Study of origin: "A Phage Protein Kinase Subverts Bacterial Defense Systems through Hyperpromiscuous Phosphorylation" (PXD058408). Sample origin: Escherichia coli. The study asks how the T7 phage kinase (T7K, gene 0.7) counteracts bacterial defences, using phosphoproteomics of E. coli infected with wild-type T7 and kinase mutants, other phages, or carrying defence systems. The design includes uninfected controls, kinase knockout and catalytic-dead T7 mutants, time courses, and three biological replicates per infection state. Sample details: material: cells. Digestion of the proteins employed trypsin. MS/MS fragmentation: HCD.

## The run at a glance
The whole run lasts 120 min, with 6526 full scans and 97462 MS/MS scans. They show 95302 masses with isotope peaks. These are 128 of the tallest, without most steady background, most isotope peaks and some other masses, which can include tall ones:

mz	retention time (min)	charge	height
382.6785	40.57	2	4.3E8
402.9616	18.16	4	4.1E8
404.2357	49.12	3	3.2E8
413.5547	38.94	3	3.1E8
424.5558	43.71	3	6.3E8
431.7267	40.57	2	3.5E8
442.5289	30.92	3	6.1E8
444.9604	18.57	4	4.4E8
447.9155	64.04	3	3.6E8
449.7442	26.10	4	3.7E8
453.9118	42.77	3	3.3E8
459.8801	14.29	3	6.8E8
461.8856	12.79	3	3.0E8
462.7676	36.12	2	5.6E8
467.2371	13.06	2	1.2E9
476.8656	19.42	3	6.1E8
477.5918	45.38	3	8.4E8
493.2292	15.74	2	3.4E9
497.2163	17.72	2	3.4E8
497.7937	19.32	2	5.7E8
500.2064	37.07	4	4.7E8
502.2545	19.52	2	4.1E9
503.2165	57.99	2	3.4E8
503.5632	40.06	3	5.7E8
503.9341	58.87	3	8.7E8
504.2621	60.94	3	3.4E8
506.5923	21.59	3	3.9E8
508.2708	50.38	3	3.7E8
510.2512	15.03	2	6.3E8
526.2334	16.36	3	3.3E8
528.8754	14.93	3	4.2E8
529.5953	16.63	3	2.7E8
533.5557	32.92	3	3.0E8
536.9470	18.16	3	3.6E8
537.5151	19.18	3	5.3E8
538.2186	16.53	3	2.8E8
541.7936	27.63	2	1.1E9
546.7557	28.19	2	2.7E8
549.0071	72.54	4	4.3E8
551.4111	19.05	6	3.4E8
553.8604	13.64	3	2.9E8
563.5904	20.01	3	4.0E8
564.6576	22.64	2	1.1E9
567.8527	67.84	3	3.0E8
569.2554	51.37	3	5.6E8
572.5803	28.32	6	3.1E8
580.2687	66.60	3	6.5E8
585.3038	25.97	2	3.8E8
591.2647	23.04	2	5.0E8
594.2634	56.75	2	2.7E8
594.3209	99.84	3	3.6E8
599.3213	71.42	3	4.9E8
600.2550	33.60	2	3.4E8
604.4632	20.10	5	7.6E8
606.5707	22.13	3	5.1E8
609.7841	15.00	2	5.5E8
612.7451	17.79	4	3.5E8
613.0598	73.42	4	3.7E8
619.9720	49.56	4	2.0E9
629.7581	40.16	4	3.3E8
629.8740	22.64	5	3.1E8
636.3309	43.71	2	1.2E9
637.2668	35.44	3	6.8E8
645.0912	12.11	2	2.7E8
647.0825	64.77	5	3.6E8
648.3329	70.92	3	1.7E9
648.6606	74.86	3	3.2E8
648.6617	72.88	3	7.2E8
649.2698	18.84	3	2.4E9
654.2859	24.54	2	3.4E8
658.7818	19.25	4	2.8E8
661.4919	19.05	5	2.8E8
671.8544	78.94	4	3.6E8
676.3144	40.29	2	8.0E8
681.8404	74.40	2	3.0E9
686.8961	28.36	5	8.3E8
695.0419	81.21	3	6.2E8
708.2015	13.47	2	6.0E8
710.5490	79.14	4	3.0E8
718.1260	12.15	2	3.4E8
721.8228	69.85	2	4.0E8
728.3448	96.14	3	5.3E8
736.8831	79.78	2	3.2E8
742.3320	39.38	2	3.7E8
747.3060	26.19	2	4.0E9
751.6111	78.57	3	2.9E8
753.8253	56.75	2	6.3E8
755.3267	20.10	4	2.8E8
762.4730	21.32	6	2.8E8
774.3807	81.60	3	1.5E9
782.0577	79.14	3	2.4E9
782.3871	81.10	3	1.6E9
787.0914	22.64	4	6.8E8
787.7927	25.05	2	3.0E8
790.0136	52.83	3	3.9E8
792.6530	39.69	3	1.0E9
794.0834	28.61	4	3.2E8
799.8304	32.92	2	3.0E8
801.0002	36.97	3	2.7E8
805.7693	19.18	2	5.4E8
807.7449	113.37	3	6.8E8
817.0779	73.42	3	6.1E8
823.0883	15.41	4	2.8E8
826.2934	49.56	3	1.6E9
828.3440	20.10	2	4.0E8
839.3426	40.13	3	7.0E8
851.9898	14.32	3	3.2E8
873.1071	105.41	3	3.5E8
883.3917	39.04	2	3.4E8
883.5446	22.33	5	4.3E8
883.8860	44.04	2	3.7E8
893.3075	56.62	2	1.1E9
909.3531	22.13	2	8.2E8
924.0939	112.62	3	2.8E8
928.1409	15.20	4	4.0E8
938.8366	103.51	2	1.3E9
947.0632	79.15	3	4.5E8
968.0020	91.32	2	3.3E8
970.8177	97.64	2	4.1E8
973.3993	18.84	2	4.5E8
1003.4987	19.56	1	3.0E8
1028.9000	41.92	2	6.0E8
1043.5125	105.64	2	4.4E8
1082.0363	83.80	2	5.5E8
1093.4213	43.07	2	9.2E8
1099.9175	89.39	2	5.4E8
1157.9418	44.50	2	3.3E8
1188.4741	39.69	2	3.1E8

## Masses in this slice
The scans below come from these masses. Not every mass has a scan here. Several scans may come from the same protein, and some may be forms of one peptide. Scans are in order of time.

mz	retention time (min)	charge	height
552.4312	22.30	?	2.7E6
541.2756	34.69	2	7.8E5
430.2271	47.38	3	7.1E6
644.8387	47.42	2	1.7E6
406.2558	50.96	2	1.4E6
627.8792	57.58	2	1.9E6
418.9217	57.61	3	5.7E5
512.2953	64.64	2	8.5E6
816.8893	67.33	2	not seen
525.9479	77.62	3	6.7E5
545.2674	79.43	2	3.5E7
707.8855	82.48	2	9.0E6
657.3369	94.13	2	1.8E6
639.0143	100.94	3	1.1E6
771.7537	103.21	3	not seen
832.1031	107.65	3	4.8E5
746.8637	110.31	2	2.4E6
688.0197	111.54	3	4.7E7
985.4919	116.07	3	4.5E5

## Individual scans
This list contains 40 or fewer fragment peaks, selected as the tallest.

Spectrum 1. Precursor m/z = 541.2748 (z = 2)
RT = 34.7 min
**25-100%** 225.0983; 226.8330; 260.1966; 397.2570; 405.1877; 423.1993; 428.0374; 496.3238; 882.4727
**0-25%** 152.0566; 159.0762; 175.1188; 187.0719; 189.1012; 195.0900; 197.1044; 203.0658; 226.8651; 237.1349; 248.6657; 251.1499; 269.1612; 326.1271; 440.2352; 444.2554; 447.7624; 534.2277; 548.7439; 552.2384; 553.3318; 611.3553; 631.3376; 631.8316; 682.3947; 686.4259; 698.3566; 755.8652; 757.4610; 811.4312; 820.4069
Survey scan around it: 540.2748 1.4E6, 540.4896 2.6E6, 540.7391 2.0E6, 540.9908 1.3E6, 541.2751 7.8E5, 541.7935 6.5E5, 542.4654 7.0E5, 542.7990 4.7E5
Candidate sequences:
1. DADNLLQHR, probability 90%
Fragment annotation: 159.0762 (a2+); 175.1188 (y1+); 187.0719 (b2+); 440.2352 (y3+)

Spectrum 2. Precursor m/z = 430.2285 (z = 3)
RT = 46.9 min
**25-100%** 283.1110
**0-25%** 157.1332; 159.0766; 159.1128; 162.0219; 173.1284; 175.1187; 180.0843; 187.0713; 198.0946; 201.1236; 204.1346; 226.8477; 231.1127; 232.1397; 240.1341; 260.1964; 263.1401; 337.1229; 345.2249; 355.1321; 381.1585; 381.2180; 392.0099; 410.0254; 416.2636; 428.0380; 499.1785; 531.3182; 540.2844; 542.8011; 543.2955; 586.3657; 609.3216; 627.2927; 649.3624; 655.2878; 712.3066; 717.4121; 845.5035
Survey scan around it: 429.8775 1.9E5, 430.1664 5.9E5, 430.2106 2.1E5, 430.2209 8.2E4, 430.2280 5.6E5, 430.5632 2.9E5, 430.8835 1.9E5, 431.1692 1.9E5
Candidate sequences:
1. ADQEKMGLALGR, probability 99%
Fragment annotation: 159.0766 (a2+); 175.1187 (y1+); 187.0713 (b2+); 232.1397 (y2+); 345.2249 (y3+); 416.2636 (y4+); 542.8011 (y10-H2O++); 543.2955 (y10-NH3++); 586.3657 (y6+); 609.3216 (y11++); 717.4121 (y7+); 845.5035 (y8+)

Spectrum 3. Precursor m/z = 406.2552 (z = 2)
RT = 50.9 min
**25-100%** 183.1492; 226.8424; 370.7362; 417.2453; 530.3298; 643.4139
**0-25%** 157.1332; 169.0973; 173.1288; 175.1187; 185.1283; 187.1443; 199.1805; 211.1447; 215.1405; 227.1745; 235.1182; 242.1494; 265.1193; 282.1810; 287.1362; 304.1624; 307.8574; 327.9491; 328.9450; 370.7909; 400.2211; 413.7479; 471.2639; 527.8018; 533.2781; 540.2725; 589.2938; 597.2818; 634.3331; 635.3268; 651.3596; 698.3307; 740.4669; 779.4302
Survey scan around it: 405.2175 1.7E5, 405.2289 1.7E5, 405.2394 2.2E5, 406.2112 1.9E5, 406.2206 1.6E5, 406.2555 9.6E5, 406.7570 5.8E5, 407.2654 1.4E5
Candidate sequences:
1. APIILER, probability 99%
Fragment annotation: 169.0973 (b2+); 175.1187 (y1+); 183.1492 (internal-PI-CO); 199.1805 (internal-II-CO); 211.1447 (internal-PI); 227.1745 (internal-II); 282.1810 (b3+); 287.1362 (y2-NH3+); 304.1624 (y2+); 370.7362 (y6++); 400.2211 (y3-NH3+); 417.2453 (y3+); 530.3298 (y4+); 643.4139 (y5+); 740.4669 (y6+)

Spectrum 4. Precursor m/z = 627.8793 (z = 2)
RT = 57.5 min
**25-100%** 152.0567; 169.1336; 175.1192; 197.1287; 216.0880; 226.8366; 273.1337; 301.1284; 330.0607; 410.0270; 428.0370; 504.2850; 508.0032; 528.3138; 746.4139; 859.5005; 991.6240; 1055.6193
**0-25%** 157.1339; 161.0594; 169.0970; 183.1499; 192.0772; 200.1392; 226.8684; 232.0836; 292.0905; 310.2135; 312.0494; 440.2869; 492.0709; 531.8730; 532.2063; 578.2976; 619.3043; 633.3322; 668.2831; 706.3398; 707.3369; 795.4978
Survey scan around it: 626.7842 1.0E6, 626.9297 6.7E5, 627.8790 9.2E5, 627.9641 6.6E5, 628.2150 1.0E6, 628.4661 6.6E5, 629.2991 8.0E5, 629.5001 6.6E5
Candidate sequences:
1. AKPVLLEPIM[Oxidation]K, probability 99%
Fragment annotation: 200.1392 (b2+); 440.2869 (y4-CH4SO+); 504.2850 (y4+); 528.3138 (y9++); 633.3322 (y5+); 746.4139 (y6+); 795.4978 (y7-CH4SO+); 859.5005 (y7+); 991.6240 (y9-CH4SO+); 1055.6193 (y9+)

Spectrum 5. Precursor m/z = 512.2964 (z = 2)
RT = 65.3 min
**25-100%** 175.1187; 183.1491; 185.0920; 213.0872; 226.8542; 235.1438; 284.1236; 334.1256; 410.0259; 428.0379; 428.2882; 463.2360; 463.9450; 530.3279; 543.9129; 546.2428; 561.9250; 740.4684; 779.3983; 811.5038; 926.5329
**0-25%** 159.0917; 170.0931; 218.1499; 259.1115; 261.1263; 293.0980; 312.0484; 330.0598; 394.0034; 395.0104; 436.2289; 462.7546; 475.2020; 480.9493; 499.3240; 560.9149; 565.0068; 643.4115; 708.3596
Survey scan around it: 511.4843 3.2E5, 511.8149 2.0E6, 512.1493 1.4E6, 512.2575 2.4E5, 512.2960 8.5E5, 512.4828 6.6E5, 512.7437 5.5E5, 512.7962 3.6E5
Against scan 3, this peptide measures about 212.08 Da heavier. Shared peaks include scan 3's y1+, y4+, y5+ and y6+.
Candidate sequences:
1. PDAPIILER, probability 99%
Fragment annotation: 175.1187 (y1+); 185.0920 (a2+); 213.0872 (b2+); 284.1236 (b3+); 530.3279 (y4+); 643.4115 (y5+); 740.4684 (y6+); 811.5038 (y7+); 926.5329 (y8+)

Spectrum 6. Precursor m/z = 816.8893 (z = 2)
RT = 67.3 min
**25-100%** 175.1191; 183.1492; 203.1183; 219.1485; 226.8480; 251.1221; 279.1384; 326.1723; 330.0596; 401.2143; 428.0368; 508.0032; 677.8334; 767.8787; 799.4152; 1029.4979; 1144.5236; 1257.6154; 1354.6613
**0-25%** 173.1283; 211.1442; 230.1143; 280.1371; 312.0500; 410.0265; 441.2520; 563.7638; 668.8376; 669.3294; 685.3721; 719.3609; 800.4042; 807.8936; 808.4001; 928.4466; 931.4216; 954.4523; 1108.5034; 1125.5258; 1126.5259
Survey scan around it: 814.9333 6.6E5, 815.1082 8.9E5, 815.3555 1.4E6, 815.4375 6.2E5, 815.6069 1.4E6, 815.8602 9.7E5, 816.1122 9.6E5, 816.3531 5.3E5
Candidate sequences:
1. FMPLDTENGQVPER, probability 99%
Fragment annotation: 175.1191 (y1+); 183.1492 (internal-PL-CO); 211.1442 (internal-PL); 251.1221 (a2+); 326.1723 (internal-PLD); 401.2143 (y3+); 563.7638 (y10-H2O++); 677.8334 (y12++); 928.4466 (y8+); 1029.4979 (y9+); 1144.5236 (y10+); 1257.6154 (y11+); 1354.6613 (y12+)

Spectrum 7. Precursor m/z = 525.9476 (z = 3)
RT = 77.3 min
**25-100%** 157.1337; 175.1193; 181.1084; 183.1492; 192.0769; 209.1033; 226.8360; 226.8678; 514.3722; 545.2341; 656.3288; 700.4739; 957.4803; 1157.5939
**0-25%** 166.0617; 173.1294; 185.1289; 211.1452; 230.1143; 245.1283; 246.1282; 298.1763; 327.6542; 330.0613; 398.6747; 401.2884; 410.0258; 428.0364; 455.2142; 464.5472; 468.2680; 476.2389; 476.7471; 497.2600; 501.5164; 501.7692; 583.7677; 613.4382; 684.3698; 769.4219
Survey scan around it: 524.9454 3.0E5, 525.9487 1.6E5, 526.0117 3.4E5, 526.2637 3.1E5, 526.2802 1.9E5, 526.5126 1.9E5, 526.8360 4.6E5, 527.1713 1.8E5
Candidate sequences:
1. AHPLSLGMLGMHGVR, probability 99%
Fragment annotation: 175.1193 (y1+); 181.1084 (a2+); 209.1033 (b2+); 298.1763 (internal-PLS); 468.2680 (y4+); 656.3288 (y6+); 684.3698 (y13++); 769.4219 (y7+); 957.4803 (y9+); 1157.5939 (y11+)

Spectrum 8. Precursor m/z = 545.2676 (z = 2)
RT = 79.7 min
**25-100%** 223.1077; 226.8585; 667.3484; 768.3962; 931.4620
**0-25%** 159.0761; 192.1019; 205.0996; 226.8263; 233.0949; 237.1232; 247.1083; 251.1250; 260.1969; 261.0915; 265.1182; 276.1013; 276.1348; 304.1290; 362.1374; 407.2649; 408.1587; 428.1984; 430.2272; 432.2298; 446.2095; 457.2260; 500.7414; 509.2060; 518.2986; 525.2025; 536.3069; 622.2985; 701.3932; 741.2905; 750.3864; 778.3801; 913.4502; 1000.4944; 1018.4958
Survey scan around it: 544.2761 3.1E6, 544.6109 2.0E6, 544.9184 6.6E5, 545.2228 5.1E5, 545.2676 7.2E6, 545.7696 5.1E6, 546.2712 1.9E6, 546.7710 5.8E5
Candidate sequences:
1. ASYTMEFLK, probability 99%
Fragment annotation: 159.0761 (b2+); 205.0996 (internal-TM-CO); 233.0949 (internal-TM); 237.1232 (internal-YT-CO); 247.1083 (internal-YT-H2O); 260.1969 (y2+); 261.0915 (internal-ME); 265.1182 (internal-YT); 304.1290 (b3-H2O+); 362.1374 (internal-TME); 407.2649 (y3+); 408.1587 (internal-MEF); 457.2260 (y7-H2O++); 500.7414 (y8-H2O++); 509.2060 (internal-TMEF); 518.2986 (y4-H2O+); 525.2025 (internal-YTME); 536.3069 (y4+); 667.3484 (y5+); 750.3864 (y6-H2O+); 768.3962 (y6+); 913.4502 (y7-H2O+); 931.4620 (y7+); 1018.4958 (y8+)

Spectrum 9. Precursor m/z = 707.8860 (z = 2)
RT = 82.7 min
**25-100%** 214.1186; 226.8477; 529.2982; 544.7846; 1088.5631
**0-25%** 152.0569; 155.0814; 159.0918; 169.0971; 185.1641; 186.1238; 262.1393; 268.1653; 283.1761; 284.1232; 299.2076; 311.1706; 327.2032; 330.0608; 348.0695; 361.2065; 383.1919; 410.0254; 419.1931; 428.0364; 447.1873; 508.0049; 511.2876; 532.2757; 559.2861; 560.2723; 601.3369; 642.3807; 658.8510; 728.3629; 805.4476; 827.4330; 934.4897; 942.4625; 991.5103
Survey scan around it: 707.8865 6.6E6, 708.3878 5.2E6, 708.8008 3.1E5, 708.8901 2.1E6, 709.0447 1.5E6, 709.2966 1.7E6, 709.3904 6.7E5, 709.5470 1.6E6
Candidate sequences:
1. GGVIPGEYIPAVDK, probability 99%
Fragment annotation: 155.0814 (internal-PG); 169.0971 (internal-PA); 186.1238 (a3+); 214.1186 (b3+); 262.1393 (y2+); 268.1653 (internal-IPG); 284.1232 (internal-PGE); 299.2076 (a4+); 327.2032 (b4+); 361.2065 (y3+); 383.1919 (internal-PAVD); 447.1873 (internal-PGEY); 511.2876 (y5-H2O+); 529.2982 (y5+); 544.7846 (y10++); 560.2723 (internal-PGEYI); 642.3807 (y6+); 805.4476 (y7+); 934.4897 (y8+); 991.5103 (y9+); 1088.5631 (y10+)

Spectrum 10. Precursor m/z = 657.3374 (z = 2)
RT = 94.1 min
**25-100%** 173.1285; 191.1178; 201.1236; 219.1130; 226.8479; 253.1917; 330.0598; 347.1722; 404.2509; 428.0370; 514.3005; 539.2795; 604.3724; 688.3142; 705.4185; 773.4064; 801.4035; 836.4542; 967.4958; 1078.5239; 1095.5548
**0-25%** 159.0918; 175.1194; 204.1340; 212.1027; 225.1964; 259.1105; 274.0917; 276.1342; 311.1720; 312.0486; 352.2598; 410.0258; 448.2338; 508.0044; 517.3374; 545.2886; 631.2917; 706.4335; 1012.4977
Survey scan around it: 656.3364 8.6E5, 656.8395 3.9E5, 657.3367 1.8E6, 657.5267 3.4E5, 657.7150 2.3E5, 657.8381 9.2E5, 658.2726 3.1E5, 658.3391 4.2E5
Candidate sequences:
1. AFQMMTSLGSLK, probability 99%
Fragment annotation: 173.1285 (internal-SL-CO); 191.1178 (a2+); 201.1236 (internal-SL); 219.1130 (b2+); 276.1342 (internal-FQ); 347.1722 (b3+); 404.2509 (y4+); 517.3374 (y5+); 539.2795 (y10-H2O++); 604.3724 (y6+); 705.4185 (y7+); 836.4542 (y8+); 967.4958 (y9+); 1078.5239 (y10-NH3+); 1095.5548 (y10+)

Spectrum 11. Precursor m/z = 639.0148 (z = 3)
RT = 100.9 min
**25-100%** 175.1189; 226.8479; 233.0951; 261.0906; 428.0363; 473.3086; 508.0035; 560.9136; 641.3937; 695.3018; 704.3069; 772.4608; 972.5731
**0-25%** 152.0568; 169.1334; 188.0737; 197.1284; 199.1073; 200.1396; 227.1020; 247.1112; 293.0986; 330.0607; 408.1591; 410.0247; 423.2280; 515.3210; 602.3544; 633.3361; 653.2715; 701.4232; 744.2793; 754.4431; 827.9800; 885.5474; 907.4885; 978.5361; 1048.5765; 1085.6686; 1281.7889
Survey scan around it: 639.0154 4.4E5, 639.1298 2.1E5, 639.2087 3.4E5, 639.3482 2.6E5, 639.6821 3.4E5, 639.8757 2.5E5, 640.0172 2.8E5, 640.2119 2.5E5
Candidate sequences:
1. MEFPEPVISIAVEPKTK, probability 99%
Fragment annotation: 169.1334 (internal-PV-CO); 197.1284 (internal-PV); 199.1073 (internal-PE-CO); 227.1020 (internal-PE); 233.0951 (a2+); 261.0906 (b2+); 408.1591 (b3+); 423.2280 (internal-PEPV); 473.3086 (y4+); 602.3544 (y5+); 633.3361 (parent-NH3+++); 641.3937 (y12++); 701.4232 (y6+); 754.4431 (y14++); 772.4608 (y7+); 827.9800 (y15++); 885.5474 (y8+); 972.5731 (y9+); 1085.6686 (y10+); 1281.7889 (y12+)

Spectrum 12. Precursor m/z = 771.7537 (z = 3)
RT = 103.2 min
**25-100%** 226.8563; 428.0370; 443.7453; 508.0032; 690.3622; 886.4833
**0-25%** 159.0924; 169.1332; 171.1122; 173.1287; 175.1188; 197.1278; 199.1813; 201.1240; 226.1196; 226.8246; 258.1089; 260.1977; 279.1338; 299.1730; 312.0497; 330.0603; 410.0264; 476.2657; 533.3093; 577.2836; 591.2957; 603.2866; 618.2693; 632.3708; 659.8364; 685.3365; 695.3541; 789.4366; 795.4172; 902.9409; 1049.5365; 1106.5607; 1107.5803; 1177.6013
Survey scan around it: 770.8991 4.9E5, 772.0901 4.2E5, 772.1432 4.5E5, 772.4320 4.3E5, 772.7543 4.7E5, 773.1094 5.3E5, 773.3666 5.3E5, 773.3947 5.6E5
Candidate sequences:
1. GIQEQLKAGPLAGYPVVDMGIR via the M+1 peak, probability 98%
Fragment annotation: 171.1122 (b2+); 175.1188 (y1+); 226.1196 (internal-AGP); 299.1730 (b3+); 443.7453 (y8++); 476.2657 (y4+); 591.2957 (y5+); 690.3622 (y6+); 789.4366 (y7+); 886.4833 (y8+); 1049.5365 (y9+); 1106.5607 (y10+); 1177.6013 (y11+)

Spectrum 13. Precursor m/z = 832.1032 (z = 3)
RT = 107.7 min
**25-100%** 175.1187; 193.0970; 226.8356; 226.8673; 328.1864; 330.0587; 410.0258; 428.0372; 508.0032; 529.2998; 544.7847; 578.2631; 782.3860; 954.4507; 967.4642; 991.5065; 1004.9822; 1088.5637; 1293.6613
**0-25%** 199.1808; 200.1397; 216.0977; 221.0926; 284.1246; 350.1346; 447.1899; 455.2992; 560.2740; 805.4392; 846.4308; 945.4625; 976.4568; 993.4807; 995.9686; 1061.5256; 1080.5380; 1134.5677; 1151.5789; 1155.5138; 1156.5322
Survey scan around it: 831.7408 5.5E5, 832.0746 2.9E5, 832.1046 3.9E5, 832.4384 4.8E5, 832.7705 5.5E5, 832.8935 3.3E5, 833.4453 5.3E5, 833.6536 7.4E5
Relative to scan 9, the neutral mass is about 1079.53 Da heavier. Recurring here: scan 9's y5+, y7+, y9+, y10+ and y10++. Moved by the same mass: scan 9's b3+ to 1293.6613 (b12+ here).
Candidate sequences:
1. GYEFINDIKGGVIPGEYIPAVDK, probability 90%
Fragment annotation: 193.0970 (a2+); 221.0926 (b2+); 284.1246 (internal-PGE); 350.1346 (b3+); 447.1899 (internal-PGEY); 529.2998 (y5+); 544.7847 (y10++); 560.2740 (b10-H2O++); 805.4392 (y7+); 991.5065 (y9+); 1080.5380 (b9+); 1088.5637 (y10+); 1293.6613 (b12+)

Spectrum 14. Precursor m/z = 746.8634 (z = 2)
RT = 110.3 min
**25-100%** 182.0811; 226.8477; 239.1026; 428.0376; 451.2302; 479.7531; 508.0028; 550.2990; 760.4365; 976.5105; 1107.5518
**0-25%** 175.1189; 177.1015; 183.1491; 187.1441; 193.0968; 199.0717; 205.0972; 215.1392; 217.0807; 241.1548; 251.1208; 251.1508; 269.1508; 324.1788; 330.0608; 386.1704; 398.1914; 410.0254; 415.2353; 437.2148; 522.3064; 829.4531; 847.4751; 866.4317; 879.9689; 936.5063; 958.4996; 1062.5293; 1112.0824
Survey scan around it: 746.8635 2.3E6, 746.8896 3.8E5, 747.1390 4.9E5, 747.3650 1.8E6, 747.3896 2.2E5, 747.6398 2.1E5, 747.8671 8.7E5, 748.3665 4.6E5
Candidate sequences:
1. IHAEVPLSEMFGY, probability 99%
Fragment annotation: 177.1015 (internal-FG-CO); 182.0811 (y1+); 199.0717 (internal-SE-H2O); 205.0972 (internal-FG); 217.0807 (internal-SE); 239.1026 (y2+); 251.1508 (b2+); 324.1788 (b6++); 386.1704 (y3+); 415.2353 (b8-H2O++); 437.2148 (internal-HAEV); 451.2302 (b4+); 479.7531 (b9-H2O++); 522.3064 (a5+); 550.2990 (b5+); 760.4365 (b7+); 829.4531 (b8-H2O+); 847.4751 (b8+); 958.4996 (b9-H2O+); 976.5105 (b9+); 1107.5518 (b10+)

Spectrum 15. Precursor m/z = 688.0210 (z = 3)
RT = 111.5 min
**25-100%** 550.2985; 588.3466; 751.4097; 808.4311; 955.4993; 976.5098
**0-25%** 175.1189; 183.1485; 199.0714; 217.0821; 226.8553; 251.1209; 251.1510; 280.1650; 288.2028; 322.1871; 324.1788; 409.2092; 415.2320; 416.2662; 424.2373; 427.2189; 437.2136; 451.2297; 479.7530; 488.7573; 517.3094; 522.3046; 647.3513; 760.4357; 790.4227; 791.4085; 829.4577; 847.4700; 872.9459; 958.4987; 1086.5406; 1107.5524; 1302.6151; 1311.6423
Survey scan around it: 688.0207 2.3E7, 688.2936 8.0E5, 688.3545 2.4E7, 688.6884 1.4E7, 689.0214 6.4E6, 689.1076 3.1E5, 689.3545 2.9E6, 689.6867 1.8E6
Against scan 14, the neutral mass is about 569.33 Da heavier. Recurring here: scan 14's b2+, b4+, b5+, b6++, b7+, b8+, b9+ and b10+. Moved by the same mass: that scan's y1+ to 751.4097 (y6+ here), y2+ to 808.4311 (y7+ here), y3+ to 955.4993 (y8+ here).
Candidate sequences:
1. IHAEVPLSEMFGYATQLR, probability 99%
Fragment annotation: 175.1189 (y1+); 199.0714 (internal-SE-H2O); 217.0821 (internal-SE); 251.1510 (b2+); 288.2028 (y2+); 322.1871 (b3+); 324.1788 (b6++); 415.2320 (b8-H2O++); 416.2662 (y3+); 424.2373 (b8++); 427.2189 (internal-PLSE); 437.2136 (internal-HAEV); 451.2297 (b4+); 479.7530 (b9-H2O++); 488.7573 (b9++); 517.3094 (y4+); 522.3046 (a5+); 550.2985 (b5+); 588.3466 (y5+); 647.3513 (b6+); 751.4097 (y6+); 760.4357 (b7+); 790.4227 (y7-H2O+); 791.4085 (y7-NH3+); 808.4311 (y7+); 829.4577 (b8-H2O+); 847.4700 (b8+); 955.4993 (y8+); 958.4987 (b9-H2O+); 976.5098 (b9+); 1086.5406 (y9+); 1107.5524 (b10+); 1302.6151 (y11+); 1311.6423 (b12+)

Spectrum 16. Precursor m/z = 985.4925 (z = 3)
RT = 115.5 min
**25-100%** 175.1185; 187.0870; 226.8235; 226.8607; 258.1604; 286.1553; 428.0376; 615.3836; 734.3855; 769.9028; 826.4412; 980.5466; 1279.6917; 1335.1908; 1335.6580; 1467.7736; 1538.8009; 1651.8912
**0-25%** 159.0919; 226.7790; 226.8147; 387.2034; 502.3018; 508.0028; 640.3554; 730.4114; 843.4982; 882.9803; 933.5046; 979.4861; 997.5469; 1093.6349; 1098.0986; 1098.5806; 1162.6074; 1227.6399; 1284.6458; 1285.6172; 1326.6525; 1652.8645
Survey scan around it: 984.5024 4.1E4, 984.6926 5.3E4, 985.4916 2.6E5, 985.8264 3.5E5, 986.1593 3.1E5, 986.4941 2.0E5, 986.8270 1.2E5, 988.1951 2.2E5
Candidate sequences:
1. VWTDEESNQTIIAGMGELHLDIIVDR, probability 99%
Fragment annotation: 159.0919 (Imm-W); 175.1185 (y1+); 258.1604 (a2+); 286.1553 (b2+); 387.2034 (b3+); 502.3018 (y4+); 615.3836 (y5+); 640.3554 (y11++); 730.4114 (y6+); 734.3855 (y13++); 769.9028 (y14++); 826.4412 (y15++); 843.4982 (y7+); 882.9803 (y16++); 933.5046 (y17++); 979.4861 (parent-H2O+++); 980.5466 (y8+); 997.5469 (y18++); 1093.6349 (y9+); 1098.0986 (y20++); 1162.6074 (y21++); 1279.6917 (y11+); 1284.6458 (y23++); 1326.6525 (y24-NH3++); 1467.7736 (y13+); 1538.8009 (y14+); 1651.8912 (y15+)

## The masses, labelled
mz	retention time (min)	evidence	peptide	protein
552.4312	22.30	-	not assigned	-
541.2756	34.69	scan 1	DADNLLQHR	fbaB
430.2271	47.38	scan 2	ADQEKMGLALGR	fusA
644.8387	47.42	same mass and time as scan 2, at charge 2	ADQEKMGLALGR	fusA
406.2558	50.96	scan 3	APIILER	fusA
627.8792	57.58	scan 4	AKPVLLEPIM[Oxidation]K	fusA
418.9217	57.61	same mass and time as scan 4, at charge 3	AKPVLLEPIM[Oxidation]K	fusA
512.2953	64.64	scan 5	PDAPIILER	fusA
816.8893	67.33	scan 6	FMPLDTENGQVPER	zapD
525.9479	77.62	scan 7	AHPLSLGMLGMHGVR	ilvB
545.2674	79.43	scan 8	ASYTMEFLK	fusA
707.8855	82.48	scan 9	GGVIPGEYIPAVDK	fusA
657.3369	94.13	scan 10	AFQMMTSLGSLK	ispB
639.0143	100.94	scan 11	MEFPEPVISIAVEPKTK	fusA
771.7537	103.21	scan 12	GIQEQLKAGPLAGYPVVDMGIR via the M+1 peak	fusA
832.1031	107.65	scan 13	GYEFINDIKGGVIPGEYIPAVDK	fusA
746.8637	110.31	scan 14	IHAEVPLSEMFGY	fusA
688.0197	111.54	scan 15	IHAEVPLSEMFGYATQLR	fusA
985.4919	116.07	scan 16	VWTDEESNQTIIAGMGELHLDIIVDR	fusA

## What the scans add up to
- Scans 2, 3, 4, 5, 8, 9, 11, 12, 13, 14, 15 and 16: 12 peptides of Elongation factor G (fusA, P0A6N0). These scans cover residues 400-437, 447-472, 533-577, 608-618, 654-671 and 678-686 of its 704 residues.